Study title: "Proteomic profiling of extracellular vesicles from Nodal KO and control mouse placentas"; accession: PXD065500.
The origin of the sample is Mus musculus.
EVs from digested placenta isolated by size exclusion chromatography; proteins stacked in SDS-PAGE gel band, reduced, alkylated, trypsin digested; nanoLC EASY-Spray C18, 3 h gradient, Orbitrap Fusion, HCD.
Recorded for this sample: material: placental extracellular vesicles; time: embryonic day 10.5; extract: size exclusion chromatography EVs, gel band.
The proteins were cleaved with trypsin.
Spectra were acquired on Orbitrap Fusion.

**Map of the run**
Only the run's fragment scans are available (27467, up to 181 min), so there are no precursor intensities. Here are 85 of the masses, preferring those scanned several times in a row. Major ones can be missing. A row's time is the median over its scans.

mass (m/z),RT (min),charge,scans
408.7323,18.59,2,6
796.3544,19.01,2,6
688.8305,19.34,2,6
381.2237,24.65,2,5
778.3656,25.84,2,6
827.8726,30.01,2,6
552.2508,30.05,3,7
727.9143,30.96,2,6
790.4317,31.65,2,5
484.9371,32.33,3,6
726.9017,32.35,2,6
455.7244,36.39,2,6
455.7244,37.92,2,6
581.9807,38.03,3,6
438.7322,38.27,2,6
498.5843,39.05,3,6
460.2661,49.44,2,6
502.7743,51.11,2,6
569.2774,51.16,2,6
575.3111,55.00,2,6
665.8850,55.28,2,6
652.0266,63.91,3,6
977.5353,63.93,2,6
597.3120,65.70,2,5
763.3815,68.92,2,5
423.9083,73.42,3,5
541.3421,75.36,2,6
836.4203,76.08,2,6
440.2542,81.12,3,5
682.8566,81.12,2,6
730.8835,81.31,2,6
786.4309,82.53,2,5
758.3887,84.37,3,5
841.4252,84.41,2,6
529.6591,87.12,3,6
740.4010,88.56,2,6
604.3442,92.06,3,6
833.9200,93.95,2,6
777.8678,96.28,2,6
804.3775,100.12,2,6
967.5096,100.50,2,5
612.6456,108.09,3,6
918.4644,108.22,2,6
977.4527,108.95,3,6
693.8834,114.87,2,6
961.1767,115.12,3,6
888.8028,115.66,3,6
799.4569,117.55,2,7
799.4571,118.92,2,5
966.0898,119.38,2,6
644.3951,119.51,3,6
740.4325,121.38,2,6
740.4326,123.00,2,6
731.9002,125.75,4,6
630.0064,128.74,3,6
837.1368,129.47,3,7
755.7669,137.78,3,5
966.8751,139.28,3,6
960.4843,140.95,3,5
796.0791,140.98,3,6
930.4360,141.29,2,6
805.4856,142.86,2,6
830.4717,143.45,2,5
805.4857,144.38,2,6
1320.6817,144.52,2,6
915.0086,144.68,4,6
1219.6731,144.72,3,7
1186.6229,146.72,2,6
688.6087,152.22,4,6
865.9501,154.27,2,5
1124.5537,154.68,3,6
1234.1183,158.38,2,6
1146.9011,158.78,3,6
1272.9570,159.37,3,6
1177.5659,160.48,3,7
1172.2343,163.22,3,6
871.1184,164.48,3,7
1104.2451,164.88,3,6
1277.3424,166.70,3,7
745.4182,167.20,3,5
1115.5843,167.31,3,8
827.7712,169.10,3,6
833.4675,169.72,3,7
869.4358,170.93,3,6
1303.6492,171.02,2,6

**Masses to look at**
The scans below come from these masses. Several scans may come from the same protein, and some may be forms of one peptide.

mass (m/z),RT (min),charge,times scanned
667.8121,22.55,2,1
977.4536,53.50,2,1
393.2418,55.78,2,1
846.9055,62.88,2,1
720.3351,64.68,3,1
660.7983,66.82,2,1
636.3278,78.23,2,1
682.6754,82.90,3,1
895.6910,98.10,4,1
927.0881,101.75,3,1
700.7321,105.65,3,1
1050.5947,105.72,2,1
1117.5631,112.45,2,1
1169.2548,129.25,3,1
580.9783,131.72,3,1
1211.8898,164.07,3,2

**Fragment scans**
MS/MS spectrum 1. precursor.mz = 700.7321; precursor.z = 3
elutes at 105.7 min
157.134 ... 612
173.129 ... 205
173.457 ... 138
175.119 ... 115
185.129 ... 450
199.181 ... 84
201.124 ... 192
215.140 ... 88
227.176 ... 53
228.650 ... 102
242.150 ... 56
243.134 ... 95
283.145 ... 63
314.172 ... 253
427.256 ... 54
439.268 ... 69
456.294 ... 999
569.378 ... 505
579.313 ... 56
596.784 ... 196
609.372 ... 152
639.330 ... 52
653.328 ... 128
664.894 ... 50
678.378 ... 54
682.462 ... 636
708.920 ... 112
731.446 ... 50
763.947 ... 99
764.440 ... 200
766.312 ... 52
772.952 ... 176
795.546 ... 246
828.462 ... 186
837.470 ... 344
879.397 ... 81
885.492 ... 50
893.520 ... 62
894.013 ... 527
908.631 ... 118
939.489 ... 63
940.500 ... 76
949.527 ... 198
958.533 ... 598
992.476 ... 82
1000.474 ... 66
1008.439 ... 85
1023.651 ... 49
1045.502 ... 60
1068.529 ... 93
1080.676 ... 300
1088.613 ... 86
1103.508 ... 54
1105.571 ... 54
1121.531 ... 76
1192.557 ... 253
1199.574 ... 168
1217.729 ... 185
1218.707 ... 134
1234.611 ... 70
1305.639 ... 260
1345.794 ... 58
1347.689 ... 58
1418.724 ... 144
Ranked matches: {"ALELEQAQHGDLLLLPALR": "confident"}
Source protein: Beta-1,3-galactosyltransferase 6 (B3galt6, Q91Z92)
Peaks accounted for: a2 157.13, y1 175.12, b2 185.13, internal-LL-CO 199.18, internal-LE-CO 215.14, internal-LL 227.18, y4(2+) 228.65, internal-LE 243.13, b3 314.17, b4 427.26, y4-NH3 439.27, y4 456.29, y5 569.38, b11(2+) 596.78, y11(2+) 609.37, b12(2+) 653.33, y12-NH3(2+) 664.89, y6 682.46, y13(2+) 708.92, y14-H2O(2+) 763.95, y14-NH3(2+) 764.44, y14(2+) 772.95, y7 795.55, y15-H2O(2+) 828.46, y15(2+) 837.47, y16-NH3(2+) 885.49, y16(2+) 894.01, y8 908.63, y17-H2O(2+) 949.53, y17(2+) 958.53, y9 1023.65, y10 1080.68, b11 1192.56, y11 1217.73, b12 1305.64, y12 1345.79, b13 1418.72

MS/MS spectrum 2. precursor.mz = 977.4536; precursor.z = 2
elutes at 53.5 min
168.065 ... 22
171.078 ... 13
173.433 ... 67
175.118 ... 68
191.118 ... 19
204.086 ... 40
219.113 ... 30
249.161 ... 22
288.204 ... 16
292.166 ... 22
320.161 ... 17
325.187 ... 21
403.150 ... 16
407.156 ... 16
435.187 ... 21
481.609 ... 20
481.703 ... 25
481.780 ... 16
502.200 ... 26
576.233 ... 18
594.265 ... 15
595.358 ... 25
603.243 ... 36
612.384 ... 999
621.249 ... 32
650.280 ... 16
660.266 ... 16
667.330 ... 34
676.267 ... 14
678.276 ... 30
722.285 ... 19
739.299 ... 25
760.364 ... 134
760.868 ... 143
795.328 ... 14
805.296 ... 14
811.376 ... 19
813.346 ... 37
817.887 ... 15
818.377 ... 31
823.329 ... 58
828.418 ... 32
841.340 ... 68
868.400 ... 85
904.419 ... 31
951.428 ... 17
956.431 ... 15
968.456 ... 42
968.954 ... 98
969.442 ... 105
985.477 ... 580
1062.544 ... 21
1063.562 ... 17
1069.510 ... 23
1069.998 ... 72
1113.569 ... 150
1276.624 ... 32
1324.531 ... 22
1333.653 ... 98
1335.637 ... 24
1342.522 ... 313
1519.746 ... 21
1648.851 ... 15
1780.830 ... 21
Ranked matches: {"FATDGEGYKPC[+58.0055]DPQVIR": "probable"}
Source protein: Spectrin beta chain, non-erythrocytic 1 (Sptbn1, Q62261)
Peaks accounted for: y1 175.12, a2 191.12, b2 219.11, y2 288.20, a3 292.17, b3 320.16, internal-PQV 325.19, internal-TDGE 403.15, internal-GEGY 407.16, b4 435.19, internal-KPC[+58.0055]D 502.20, y5-NH3 595.36, b6-H2O 603.24, y5 612.38, b6 621.25, a7 650.28, b7-H2O 660.27, y11(2+) 667.33, b7 678.28, y13(2+) 760.36, y13(2+) isotope 760.87, a8 813.35, y14(2+) 817.89, b8-H2O 823.33, b8 841.34, y15(2+) 868.40, b9-H2O 951.43, parent-H2O(2+) 968.46, parent-NH3(2+) 968.95, b9 969.44, y8 985.48, y9 1113.57, y10 1276.62, b12-H2O 1324.53, y11 1333.65, b12 1342.52, y13 1519.75

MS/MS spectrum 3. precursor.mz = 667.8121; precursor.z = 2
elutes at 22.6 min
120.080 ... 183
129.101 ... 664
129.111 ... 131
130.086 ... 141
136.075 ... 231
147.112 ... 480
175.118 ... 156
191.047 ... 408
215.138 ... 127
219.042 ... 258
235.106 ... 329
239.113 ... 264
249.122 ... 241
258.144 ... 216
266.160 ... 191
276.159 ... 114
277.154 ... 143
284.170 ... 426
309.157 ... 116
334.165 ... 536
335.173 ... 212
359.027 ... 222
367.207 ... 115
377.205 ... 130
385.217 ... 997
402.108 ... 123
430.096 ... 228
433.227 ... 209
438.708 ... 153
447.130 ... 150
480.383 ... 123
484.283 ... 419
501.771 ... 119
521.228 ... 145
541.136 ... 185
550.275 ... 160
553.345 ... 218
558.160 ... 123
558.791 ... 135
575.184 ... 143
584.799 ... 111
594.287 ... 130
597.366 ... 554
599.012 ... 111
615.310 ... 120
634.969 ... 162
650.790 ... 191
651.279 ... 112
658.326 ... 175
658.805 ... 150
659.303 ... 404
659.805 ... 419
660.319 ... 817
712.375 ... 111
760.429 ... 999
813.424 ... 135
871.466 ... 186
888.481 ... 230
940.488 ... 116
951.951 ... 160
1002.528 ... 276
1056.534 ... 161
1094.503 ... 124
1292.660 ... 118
Ranked matches: {"GC[+58.0055]NNQYLVTHK": "probable"}
Source protein: Beta-1,3-galactosyltransferase 6 (B3galt6, Q91Z92)
Peaks accounted for: y1-H2O 129.10, y1-NH3 130.09, imm(Y) 136.08, y1 147.11, a2 191.05, b2 219.04, internal-TH 239.11, y2-H2O 266.16, internal-YL 277.15, y2 284.17, y3-H2O 367.21, y3 385.22, b4-NH3 430.10, b4 447.13, y4 484.28, y8(2+) 501.77, y9-NH3(2+) 550.28, b5-NH3 558.16, y9(2+) 558.79, b5 575.18, y5 597.37, parent-H2O(2+) 658.81, parent-NH3(2+) 659.30, parent-NH3(2+) isotope 659.81, y6 760.43, y7-NH3 871.47, y7 888.48, y8 1002.53

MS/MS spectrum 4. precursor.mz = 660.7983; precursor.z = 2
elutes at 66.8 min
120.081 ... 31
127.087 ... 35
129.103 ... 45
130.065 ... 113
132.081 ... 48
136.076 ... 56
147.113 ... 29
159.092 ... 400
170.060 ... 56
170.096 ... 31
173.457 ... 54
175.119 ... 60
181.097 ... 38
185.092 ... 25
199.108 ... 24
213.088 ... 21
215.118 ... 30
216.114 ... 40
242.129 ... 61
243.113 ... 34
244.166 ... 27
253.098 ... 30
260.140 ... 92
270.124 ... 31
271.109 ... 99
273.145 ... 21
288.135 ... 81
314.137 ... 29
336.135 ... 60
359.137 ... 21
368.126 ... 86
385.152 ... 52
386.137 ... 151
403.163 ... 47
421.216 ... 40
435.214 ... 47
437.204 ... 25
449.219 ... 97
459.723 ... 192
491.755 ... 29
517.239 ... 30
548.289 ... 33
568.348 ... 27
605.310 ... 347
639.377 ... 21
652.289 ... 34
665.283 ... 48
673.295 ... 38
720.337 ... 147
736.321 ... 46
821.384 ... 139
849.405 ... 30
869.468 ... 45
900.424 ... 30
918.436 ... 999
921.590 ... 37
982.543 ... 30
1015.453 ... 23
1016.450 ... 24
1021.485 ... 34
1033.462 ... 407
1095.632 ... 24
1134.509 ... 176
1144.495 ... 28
Ranked matches: {"WTDPTDGVIC[+58.0055]R": "probable"}
Source protein: Sushi domain-containing protein 2 (Susd2, Q9DBX3)
Peaks accounted for: imm(W) 159.09, y1 175.12, internal-PT-H2O 181.10, internal-DP-CO 185.09, internal-PT 199.11, internal-DP 213.09, a2 260.14, b2-H2O 270.12, b2 288.14, internal-TDP 314.14, y2 336.14, b3-H2O 385.15, b3 403.16, y3 449.22, y8(2+) 459.72, y9(2+) 517.24, y4 548.29, y5 605.31, parent-NH3(2+) 652.29, y6 720.34, y7 821.38, y8-H2O 900.42, y8 918.44, y9-H2O 1015.45, y9-H2O isotope 1016.45, y9 1033.46, y10 1134.51

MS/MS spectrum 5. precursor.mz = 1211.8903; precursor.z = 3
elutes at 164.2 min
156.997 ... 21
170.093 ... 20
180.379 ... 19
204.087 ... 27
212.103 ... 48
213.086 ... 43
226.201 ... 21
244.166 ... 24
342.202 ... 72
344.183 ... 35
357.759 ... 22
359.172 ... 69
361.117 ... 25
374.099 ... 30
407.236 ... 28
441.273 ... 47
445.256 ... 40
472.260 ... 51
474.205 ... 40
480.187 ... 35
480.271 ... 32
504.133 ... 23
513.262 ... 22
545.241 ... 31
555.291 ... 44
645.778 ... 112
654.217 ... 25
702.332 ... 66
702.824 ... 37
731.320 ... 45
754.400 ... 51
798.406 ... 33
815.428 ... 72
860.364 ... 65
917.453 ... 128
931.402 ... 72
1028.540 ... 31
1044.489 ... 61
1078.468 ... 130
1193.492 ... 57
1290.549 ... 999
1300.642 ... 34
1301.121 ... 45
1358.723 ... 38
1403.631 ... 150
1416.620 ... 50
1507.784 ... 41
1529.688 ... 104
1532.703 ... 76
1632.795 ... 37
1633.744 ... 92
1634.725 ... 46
Ranked matches: {"AQC[+58.0055]LAWEALEDQLPNFLTELPDC[+58.0055]PC[+58.0055]TLAQAR": "probable"}
Source protein: Sushi domain-containing protein 2 (Susd2, Q9DBX3)
Peaks accounted for: internal-PN 212.10, internal-PD 213.09, internal-LTE 344.18, internal-PNF 359.17, b3 361.12, internal-PDC[+58.0055] 374.10, y4 445.26, internal-LPNF 472.26, b4 474.21, b5 545.24, y11(2+) 645.78, y12(2+) 702.33, y12(2+) isotope 702.82, b6 731.32, b7 860.36, y8 917.45, b8 931.40, b9 1044.49, y9 1078.47, y10 1193.49, y11 1290.55, y12 1403.63, b12 1416.62, b13 1529.69, y13 1532.70, y14 1633.74, y14 isotope 1634.73

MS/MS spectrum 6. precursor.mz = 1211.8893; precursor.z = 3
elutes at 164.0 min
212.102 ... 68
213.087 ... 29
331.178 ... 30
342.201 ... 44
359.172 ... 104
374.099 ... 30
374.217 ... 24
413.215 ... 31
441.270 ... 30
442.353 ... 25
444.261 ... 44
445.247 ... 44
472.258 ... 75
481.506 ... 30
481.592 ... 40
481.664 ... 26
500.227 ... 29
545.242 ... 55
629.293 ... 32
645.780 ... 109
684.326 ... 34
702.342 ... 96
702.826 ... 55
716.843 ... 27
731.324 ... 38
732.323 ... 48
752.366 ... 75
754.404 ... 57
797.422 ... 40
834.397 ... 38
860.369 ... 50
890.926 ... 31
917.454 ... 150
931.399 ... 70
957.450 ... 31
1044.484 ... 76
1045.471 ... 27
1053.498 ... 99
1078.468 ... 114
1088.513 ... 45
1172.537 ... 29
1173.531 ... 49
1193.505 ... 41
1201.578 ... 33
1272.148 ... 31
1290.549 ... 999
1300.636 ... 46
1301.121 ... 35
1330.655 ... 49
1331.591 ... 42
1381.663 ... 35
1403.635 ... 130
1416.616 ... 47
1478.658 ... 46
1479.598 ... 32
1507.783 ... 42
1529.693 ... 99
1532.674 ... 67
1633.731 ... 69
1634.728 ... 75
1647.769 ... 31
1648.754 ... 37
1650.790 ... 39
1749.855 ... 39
Same precursor as scan 5 and at about the same time. Shared peaks include scan 5's y8, y9, y10, y11, y11(2+), y12, y13 and y14.
Ranked matches: {"AQC[+58.0055]LAWEALEDQLPNFLTELPDC[+58.0055]PC[+58.0055]TLAQAR": "probable"}
Source protein: Sushi domain-containing protein 2 (Susd2, Q9DBX3)
Peaks accounted for: internal-PN 212.10, internal-PD 213.09, internal-PNF 359.17, internal-PDC[+58.0055] 374.10, y3 374.22, y4 445.25, internal-LPNF 472.26, b5 545.24, y11(2+) 645.78, internal-PNFLTE 702.34, b6 731.32, b7 860.37, y8 917.45, b8 931.40, b9 1044.48, b9 isotope 1045.47, y9 1078.47, b10 1173.53, y10 1193.51, y11 1290.55, y12 1403.64, b12 1416.62, b13 1529.69, y13 1532.67, y14 1633.73, y14 isotope 1634.73

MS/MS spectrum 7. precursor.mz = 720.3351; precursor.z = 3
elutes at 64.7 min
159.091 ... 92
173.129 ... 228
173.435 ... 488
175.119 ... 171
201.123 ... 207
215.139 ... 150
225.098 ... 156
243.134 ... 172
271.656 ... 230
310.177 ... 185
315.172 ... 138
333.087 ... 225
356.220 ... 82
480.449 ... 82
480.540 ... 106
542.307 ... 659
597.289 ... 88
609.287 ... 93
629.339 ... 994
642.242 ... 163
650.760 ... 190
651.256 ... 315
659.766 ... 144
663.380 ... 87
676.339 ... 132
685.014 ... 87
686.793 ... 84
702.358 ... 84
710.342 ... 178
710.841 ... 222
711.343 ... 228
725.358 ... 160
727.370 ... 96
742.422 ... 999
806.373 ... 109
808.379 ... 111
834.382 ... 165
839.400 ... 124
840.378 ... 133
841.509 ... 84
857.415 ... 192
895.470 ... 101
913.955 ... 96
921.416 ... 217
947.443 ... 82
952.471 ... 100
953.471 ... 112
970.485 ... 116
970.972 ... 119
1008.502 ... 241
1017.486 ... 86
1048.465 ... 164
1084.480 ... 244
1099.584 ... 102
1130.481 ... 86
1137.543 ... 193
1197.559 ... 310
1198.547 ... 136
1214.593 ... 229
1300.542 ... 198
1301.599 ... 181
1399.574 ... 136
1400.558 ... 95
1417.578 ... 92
Ranked matches: {"C[+58.0055]GNLNFTHDGNSVISPVGNR": "probable"}
Source protein: Periodic tryptophan protein 2 homolog (Pwp2, Q8BU03)
Peaks accounted for: internal-IS-CO 173.13, y1 175.12, internal-IS 201.12, y5(2+) 271.66, y6(2+) 315.17, b3 333.09, y5 542.31, y6 629.34, b12-H2O(2+) 650.76, b12-NH3(2+) 651.26, b12(2+) 659.77, y13(2+) 676.34, y7 742.42, y16(2+) 857.42, y17(2+) 913.96, y18(2+) 970.97, y11 1099.58, y12 1214.59, b13-H2O 1399.57, b13-NH3 1400.56, b13 1417.58

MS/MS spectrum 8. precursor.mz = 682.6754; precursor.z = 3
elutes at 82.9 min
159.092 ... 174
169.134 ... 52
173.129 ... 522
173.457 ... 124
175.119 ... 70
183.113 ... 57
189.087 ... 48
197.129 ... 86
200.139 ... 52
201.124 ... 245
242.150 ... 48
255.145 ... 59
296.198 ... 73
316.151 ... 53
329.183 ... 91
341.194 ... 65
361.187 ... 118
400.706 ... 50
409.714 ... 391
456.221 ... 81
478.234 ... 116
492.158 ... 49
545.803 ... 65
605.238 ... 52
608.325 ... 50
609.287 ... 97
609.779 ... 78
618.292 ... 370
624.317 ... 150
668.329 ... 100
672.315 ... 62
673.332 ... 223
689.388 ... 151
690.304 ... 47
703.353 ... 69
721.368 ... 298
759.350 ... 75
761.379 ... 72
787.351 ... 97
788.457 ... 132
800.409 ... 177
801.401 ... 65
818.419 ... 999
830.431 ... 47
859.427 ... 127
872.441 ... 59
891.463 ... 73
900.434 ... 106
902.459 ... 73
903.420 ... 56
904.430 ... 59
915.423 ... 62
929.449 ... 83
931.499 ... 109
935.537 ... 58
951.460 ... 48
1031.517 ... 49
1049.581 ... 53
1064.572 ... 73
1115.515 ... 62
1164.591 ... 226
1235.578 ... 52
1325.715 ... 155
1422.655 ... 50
Ranked matches: {"SLQPVVSC[+58.0055]GWLPPPAN[+0.9840]GHK": "probable"}
Source protein: Sushi domain-containing protein 2 (Susd2, Q9DBX3)
Peaks accounted for: imm(W) 159.09, internal-PV-CO 169.13, a2 173.13, b2-H2O 183.11, internal-PV 197.13, b2 201.12, internal-LQ 242.15, internal-PVV 296.20, b3 329.18, y3 341.19, y7(2+) 361.19, y8(2+) 409.71, y4 456.22, internal-PPPAN[+0.9840] 478.23, internal-SC[+58.0055]GW 492.16, y6 624.32, y12(2+) 668.33, y7 721.37, y14(2+) 761.38, y8-NH3 801.40, y8 818.42, y16(2+) 859.43, b8 872.44, b9 929.45, y9 931.50, b10 1115.52, y13 1422.66

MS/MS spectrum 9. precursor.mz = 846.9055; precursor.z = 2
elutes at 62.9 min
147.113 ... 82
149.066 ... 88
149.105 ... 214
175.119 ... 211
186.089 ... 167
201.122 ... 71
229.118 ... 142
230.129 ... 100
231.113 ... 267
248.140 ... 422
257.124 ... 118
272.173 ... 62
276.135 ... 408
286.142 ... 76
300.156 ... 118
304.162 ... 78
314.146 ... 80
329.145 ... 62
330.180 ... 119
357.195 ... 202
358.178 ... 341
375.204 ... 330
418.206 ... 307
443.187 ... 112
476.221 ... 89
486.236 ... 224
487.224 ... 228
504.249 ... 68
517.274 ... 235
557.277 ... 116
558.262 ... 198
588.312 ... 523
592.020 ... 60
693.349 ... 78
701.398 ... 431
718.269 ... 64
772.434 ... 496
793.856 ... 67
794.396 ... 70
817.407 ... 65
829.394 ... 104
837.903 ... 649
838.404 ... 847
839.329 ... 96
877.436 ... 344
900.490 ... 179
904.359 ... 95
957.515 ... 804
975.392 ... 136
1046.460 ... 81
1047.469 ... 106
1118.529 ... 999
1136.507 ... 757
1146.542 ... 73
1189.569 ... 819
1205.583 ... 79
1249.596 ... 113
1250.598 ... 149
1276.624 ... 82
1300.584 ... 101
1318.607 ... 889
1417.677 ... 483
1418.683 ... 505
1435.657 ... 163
Ranked matches: {"QFVEAC[+58.0055]GQALAVNER": "probable"}
Source protein: Dedicator of cytokinesis protein 9 (Dock9, Q8BIK4)
Peaks accounted for: y1 175.12, internal-GQ 186.09, internal-VE-CO 201.12, internal-VE 229.12, a2 248.14, internal-GQA 257.12, b2 276.14, internal-VEA 300.16, y2 304.16, b3-H2O 357.20, b3-NH3 358.18, b3 375.20, y3 418.21, b4-H2O 486.24, b4-NH3 487.22, b4 504.25, y4 517.27, b5-H2O 557.28, b5-NH3 558.26, y5 588.31, y6 701.40, y7 772.43, parent-H2O(2+) 837.90, parent-H2O(2+) isotope 838.40, y8 900.49, b8-NH3 904.36, y9 957.52, b9-NH3 975.39, y10 1118.53, y11 1189.57, y12 1318.61, y13 1417.68, y13 isotope 1418.68

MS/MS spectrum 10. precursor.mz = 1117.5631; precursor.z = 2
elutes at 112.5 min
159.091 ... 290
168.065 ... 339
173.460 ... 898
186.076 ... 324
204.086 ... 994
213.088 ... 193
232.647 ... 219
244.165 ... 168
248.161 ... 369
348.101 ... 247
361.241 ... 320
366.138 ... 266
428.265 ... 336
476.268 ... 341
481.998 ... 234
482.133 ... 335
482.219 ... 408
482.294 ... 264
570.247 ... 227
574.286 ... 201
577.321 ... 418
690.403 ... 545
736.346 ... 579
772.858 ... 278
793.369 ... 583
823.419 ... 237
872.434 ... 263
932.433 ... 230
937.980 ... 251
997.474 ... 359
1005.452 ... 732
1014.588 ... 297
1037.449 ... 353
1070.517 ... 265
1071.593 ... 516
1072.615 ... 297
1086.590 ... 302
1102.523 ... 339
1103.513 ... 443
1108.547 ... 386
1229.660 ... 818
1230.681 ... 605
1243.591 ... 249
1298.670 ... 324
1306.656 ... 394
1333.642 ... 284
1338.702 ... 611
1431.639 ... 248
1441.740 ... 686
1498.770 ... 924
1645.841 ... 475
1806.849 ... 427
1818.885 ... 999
Ranked matches: {"KIWC[+58.0055]FGPDGTGPNILTDITK": "probable"}
Source protein: Elongation factor 2 (Eef2, P58252)
Peaks accounted for: imm(W) 159.09, internal-PD 213.09, y2 248.16, internal-WC[+58.0055] 348.10, y3 361.24, b3 428.27, y4 476.27, y5 577.32, y6 690.40, b5 736.35, b14(2+) 772.86, b6 793.37, y16(2+) 823.42, b7-H2O 872.43, b8 1005.45, y9 1014.59, y10 1071.59, parent-H2O(2+) 1108.55, y12 1229.66, y12 isotope 1230.68, b13 1431.64, y14 1441.74, y15 1498.77, y16 1645.84, y17 1806.85

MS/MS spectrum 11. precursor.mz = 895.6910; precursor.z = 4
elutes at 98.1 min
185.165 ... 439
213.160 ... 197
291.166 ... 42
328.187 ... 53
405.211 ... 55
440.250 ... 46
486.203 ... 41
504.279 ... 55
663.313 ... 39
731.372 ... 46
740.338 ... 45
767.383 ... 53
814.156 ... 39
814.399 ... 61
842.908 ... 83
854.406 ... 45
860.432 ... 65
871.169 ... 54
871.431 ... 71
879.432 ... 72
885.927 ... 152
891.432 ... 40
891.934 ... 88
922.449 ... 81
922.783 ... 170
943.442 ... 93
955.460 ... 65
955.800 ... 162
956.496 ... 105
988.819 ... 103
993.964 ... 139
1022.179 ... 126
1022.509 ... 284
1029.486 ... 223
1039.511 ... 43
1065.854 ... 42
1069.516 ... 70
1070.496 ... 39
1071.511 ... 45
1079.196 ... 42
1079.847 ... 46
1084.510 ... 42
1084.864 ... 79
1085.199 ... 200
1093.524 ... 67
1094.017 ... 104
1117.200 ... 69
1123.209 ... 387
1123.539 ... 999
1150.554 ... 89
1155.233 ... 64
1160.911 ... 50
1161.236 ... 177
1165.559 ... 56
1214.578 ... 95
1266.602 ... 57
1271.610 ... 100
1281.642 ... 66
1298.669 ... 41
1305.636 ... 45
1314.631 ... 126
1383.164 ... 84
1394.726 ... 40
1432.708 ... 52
Ranked matches: {"VLDGMTVVHSIELQATDGHDRPLTDC[+58.0055]TIVNSGK": "probable"}
Source protein: Peptidyl-prolyl cis-trans isomerase C (Ppic, P30412)
Peaks accounted for: a2 185.17, b2 213.16, y3 291.17, b3 328.19, y4 405.21, y5 504.28, y13(2+) 731.37, y8 879.43, y16(2+) 885.93, parent-NH3(4+) 891.43, y25(3+) 922.45, y25(3+) isotope 922.78, y17(2+) 943.44, y26(3+) 955.46, y26(3+) isotope 955.80, y18(2+) 993.96, y28(3+) 1022.18, y28(3+) isotope 1022.51, y19(2+) 1029.49, b10 1039.51, y29(3+) 1065.85, y20-H2O(2+) 1084.51, y30(3+) 1084.86, y30(3+) isotope 1085.20, y20(2+) 1093.52, y20(2+) isotope 1094.02, y31(3+) 1123.21, y31(3+) isotope 1123.54, y32(3+) 1160.91, y32(3+) isotope 1161.24, y22(2+) 1214.58, b12 1281.64, y12 1305.64, y24(2+) 1314.63, y25(2+) 1383.16, b13 1394.73, y26(2+) 1432.71

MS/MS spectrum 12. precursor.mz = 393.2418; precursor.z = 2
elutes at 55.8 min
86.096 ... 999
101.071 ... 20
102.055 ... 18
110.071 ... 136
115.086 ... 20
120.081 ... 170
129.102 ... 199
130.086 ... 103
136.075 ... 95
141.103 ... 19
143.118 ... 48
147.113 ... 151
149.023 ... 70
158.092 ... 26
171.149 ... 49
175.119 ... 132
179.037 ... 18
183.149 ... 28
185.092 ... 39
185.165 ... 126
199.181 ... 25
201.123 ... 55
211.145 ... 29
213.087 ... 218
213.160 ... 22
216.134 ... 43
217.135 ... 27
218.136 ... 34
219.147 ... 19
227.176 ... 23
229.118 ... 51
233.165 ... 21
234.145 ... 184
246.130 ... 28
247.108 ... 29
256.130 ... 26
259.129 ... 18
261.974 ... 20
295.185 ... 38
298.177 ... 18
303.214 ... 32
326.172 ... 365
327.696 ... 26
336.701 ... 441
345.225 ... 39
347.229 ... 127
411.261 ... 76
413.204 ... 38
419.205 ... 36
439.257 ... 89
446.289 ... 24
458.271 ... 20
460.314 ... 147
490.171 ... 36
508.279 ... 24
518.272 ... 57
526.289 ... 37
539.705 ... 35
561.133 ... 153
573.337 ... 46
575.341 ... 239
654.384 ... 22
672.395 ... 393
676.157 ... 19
Ranked matches: {"IPDLLSK": "confident"}
Source protein: Serine (Or cysteine) peptidase inhibitor, clade B, member 9f (Serpinb9f, Q80UK5)
Peaks accounted for: imm(L/I) 86.10, y1-H2O 129.10, y1-NH3 130.09, y1 147.11, a2 183.15, internal-PD-CO 185.09, internal-LL-CO 199.18, internal-LS 201.12, b2 211.15, internal-PD 213.09, y2-H2O 216.13, internal-LL 227.18, internal-DL 229.12, y2 234.15, a3 298.18, b3 326.17, y6-H2O(2+) 327.70, y6(2+) 336.70, y3 347.23, a4 411.26, b4 439.26, y4 460.31, internal-PDLLS 526.29, y5 575.34, y6-H2O 654.38, y6 672.40

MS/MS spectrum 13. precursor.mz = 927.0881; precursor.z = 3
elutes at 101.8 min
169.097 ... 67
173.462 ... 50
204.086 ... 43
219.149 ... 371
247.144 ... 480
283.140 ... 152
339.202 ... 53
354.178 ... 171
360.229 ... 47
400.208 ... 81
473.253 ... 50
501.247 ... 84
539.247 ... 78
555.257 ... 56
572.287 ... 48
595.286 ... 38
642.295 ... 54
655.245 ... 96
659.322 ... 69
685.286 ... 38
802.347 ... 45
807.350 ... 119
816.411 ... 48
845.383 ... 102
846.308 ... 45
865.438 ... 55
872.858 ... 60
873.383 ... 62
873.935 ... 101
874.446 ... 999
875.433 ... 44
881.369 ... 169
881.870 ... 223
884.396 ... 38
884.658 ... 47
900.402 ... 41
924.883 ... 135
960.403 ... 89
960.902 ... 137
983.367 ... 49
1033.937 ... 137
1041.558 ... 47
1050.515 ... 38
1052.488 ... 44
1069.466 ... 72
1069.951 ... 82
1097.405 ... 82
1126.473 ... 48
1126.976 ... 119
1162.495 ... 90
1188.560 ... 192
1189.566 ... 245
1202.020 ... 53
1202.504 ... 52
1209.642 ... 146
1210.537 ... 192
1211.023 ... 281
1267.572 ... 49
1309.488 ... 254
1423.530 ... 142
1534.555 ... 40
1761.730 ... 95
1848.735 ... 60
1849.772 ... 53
Ranked matches: {"FVLPANAFASPLQNPDNHC[+58.0055]FC[+58.0055]TEK": "probable"}
Source protein: Platelet glycoprotein 4 (Cd36, Q08857)
Peaks accounted for: a2 219.15, b2 247.14, internal-PAN 283.14, internal-PLQ 339.20, internal-PANA 354.18, b3 360.23, internal-PANAF 501.25, internal-PANAFA 572.29, y10(2+) 655.25, y5 685.29, y21(3+) 807.35, y6 846.31, y14-NH3(2+) 872.86, y14(2+) 881.37, y14(2+) isotope 881.87, y15(2+) 924.88, y16(2+) 960.40, y16(2+) isotope 960.90, y7 983.37, y17(2+) 1033.94, y18(2+) 1069.47, y18(2+) isotope 1069.95, y8 1097.41, y19(2+) 1126.47, y19(2+) isotope 1126.98, b21(2+) 1202.02, b21(2+) isotope 1202.50, y21(2+) 1210.54, y21(2+) isotope 1211.02, y10 1309.49, y11 1423.53, y12-NH3 1534.56, y14 1761.73, y15 1848.74

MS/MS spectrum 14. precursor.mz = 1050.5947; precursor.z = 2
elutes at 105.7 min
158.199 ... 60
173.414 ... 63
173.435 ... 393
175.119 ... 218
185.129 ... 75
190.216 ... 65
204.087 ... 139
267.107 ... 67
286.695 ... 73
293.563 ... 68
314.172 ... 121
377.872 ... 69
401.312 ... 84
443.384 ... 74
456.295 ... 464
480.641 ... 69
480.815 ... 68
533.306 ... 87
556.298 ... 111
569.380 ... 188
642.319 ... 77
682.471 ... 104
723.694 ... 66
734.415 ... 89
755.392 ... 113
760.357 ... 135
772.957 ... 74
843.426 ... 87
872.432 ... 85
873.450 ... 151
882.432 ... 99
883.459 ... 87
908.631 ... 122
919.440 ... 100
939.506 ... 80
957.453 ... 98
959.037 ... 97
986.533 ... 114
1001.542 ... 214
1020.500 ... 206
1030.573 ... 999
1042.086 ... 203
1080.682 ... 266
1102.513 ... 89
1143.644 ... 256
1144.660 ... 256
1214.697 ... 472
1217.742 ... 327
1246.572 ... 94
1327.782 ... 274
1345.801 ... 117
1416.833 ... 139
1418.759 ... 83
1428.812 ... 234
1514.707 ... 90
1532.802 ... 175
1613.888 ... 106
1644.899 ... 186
Same neutral mass as scan 1, at another charge and at about the same time. Recurring here: that scan's y4, y5, y6, y8, y10, y11, y12 and y14(2+).
Ranked matches: {"ALELEQAQHGDLLLLPALR": "confident"}
Source protein: Beta-1,3-galactosyltransferase 6 (B3galt6, Q91Z92)
Peaks accounted for: y1 175.12, b2 185.13, b3 314.17, y4 456.30, b5 556.30, y5 569.38, y6 682.47, b7 755.39, y14(2+) 772.96, b8 883.46, y8 908.63, b9 1020.50, parent-NH3(2+) 1042.09, y10 1080.68, y11 1217.74, y12-H2O 1327.78, y12 1345.80, y13 1416.83, b15 1644.90

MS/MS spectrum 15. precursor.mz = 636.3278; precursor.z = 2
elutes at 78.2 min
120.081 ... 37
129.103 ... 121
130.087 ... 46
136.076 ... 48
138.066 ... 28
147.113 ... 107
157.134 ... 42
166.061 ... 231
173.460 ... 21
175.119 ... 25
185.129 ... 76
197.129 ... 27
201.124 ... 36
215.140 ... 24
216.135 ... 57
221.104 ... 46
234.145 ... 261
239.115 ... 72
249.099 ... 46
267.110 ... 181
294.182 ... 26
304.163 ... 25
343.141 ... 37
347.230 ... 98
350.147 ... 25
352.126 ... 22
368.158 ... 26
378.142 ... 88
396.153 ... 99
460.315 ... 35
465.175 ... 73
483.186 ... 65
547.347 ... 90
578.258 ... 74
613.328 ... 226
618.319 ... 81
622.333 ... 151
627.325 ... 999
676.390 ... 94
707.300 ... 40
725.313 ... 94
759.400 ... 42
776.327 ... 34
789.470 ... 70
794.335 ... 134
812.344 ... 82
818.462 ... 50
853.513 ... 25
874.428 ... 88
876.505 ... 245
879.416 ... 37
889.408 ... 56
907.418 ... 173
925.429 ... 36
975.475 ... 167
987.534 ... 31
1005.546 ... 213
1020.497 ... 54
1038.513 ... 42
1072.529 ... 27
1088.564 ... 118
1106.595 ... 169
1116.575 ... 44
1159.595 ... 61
Ranked matches: {"THEDLLSESIK": "possible", "THEDLLSEISK": "unlikely"}
The peaks leave doubt about the order of one residue pair.
Source protein: Nuclear GTPase SLIP-GC (Nuggc, D3YWJ0), if the peptide is right
Peaks accounted for, assuming the first: y1-H2O 129.10, y1-NH3 130.09, y1 147.11, b2-H2O 221.10, b2 239.12, y3 347.23, b3-H2O 350.15, b3 368.16, b4-H2O 465.18, b4 483.19, b5-H2O 578.26, parent-H2O(2+) 627.33, y6 676.39, y7 789.47, b8-H2O 907.42, b8 925.43

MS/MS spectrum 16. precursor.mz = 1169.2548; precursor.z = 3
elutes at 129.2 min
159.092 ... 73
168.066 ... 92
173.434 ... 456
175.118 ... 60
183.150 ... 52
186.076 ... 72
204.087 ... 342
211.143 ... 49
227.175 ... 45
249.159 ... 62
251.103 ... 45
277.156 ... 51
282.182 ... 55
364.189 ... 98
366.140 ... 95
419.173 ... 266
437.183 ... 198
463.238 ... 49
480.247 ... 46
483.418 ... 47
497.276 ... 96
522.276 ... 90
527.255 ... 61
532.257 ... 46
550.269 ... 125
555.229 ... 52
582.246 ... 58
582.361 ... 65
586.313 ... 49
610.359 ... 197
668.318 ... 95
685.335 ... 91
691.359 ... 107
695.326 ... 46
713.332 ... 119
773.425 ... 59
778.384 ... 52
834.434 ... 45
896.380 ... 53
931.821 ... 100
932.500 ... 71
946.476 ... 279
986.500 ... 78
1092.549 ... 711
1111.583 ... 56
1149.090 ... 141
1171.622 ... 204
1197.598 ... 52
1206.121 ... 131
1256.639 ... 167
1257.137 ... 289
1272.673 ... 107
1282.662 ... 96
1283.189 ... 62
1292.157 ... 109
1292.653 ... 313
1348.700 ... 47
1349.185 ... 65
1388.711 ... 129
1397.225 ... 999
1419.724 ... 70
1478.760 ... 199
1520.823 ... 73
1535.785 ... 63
Ranked matches: {"WSYLYPLATNIPNTGFFTFTPKPASPQYQR": "confident"}
Source protein: Sushi domain-containing protein 2 (Susd2, Q9DBX3)
Peaks accounted for: imm(W) 159.09, y1 175.12, internal-PL-CO 183.15, internal-PL 211.14, internal-YL-CO 249.16, internal-SY 251.10, internal-YL 277.16, internal-PLA 282.18, internal-SYL 364.19, b3-H2O 419.17, b3 437.18, internal-PLATN 497.28, a4 522.28, internal-SYLY 527.26, b4-H2O 532.26, b4 550.27, y10(2+) 586.31, internal-PLATNI 610.36, a5 685.34, y5 691.36, b5-H2O 695.33, b5 713.33, y6 778.38, y14(2+) 834.43, y8 946.48, y19(2+) 1092.55, y20(2+) 1149.09, y10 1171.62, y21-NH3(2+) 1197.60, y21(2+) 1206.12, y22(2+) 1256.64, y22(2+) isotope 1257.14, y11 1272.67, y23(2+) 1292.16, y23(2+) isotope 1292.65, y24(2+) 1348.70, y24(2+) isotope 1349.19, y25-NH3(2+) 1388.71, y25(2+) 1397.23, b12 1419.72, y26(2+) 1478.76

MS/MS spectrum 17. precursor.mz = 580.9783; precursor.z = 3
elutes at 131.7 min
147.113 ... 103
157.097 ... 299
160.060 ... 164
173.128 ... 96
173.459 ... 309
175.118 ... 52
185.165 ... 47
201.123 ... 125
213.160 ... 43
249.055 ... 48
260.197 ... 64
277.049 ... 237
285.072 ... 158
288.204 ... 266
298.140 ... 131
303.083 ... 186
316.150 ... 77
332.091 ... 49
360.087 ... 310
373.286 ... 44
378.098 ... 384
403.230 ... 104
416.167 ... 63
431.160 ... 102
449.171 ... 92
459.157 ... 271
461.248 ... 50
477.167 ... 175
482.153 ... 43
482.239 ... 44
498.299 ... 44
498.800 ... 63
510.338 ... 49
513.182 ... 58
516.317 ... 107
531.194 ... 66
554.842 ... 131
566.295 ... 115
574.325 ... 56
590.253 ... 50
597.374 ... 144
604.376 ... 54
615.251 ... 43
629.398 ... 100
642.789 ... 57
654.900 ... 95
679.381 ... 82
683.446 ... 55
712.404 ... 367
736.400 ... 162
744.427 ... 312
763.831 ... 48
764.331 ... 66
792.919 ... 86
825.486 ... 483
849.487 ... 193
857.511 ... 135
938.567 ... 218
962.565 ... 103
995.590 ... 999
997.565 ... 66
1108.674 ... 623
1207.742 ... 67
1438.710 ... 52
Ranked matches: {"GVC[+58.0055]DTVLGLLDSHLIK": "probable"}
Source protein: 14-3-3 protein sigma (Sfn, O70456)
Peaks accounted for: y1 147.11, b2 157.10, internal-TV-CO 173.13, internal-VL-CO 185.17, internal-TV 201.12, internal-VL 213.16, internal-C[+58.0055]D-CO 249.06, y2 260.20, internal-C[+58.0055]D 277.05, internal-DTV-H2O 298.14, internal-DTV 316.15, internal-C[+58.0055]DT-H2O 360.09, y3 373.29, internal-C[+58.0055]DT 378.10, internal-VC[+58.0055]DT 477.17, y9(2+) 498.30, y4 510.34, y10(2+) 554.84, y5 597.37, y11(2+) 604.38, b6-H2O 615.25, y12(2+) 654.90, y6 712.40, y14(2+) 792.92, y7 825.49, y8 938.57, y9 995.59, y10 1108.67, y11 1207.74

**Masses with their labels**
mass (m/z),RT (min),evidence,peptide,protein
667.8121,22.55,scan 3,GC[+58.0055]NNQYLVTHK,B3galt6
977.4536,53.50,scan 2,FATDGEGYKPC[+58.0055]DPQVIR,Sptbn1
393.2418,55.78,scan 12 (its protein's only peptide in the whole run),IPDLLSK,Serpinb9f (rests on one peptide)
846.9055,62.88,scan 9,QFVEAC[+58.0055]GQALAVNER,Dock9
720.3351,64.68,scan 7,C[+58.0055]GNLNFTHDGNSVISPVGNR,Pwp2
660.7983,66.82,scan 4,WTDPTDGVIC[+58.0055]R,Susd2
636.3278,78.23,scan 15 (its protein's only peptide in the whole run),THEDLLSESIK (uncertain),"Nuggc, if the peptide is right (rests on one peptide)"
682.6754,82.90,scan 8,SLQPVVSC[+58.0055]GWLPPPAN[+0.9840]GHK,Susd2
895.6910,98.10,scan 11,VLDGMTVVHSIELQATDGHDRPLTDC[+58.0055]TIVNSGK,Ppic
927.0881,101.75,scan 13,FVLPANAFASPLQNPDNHC[+58.0055]FC[+58.0055]TEK,Cd36
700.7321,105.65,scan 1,ALELEQAQHGDLLLLPALR,B3galt6
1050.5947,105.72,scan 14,ALELEQAQHGDLLLLPALR,B3galt6
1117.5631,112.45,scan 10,KIWC[+58.0055]FGPDGTGPNILTDITK,Eef2
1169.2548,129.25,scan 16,WSYLYPLATNIPNTGFFTFTPKPASPQYQR,Susd2
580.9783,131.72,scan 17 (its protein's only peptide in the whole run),GVC[+58.0055]DTVLGLLDSHLIK,Sfn (rests on one peptide)
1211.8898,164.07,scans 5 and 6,AQC[+58.0055]LAWEALEDQLPNFLTELPDC[+58.0055]PC[+58.0055]TLAQAR,Susd2

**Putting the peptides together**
- Scans 1, 3 and 14: 2 peptides of Beta-1,3-galactosyltransferase 6 (B3galt6, Q91Z92). These scans cover residues 104-122 and 266-276 of its 325 residues.
- Scans 4, 5, 6, 8 and 16: 4 peptides of Sushi domain-containing protein 2 (Susd2, Q9DBX3). These scans cover residues 83-93, 211-240, 288-318 and 715-733 of its 820 residues.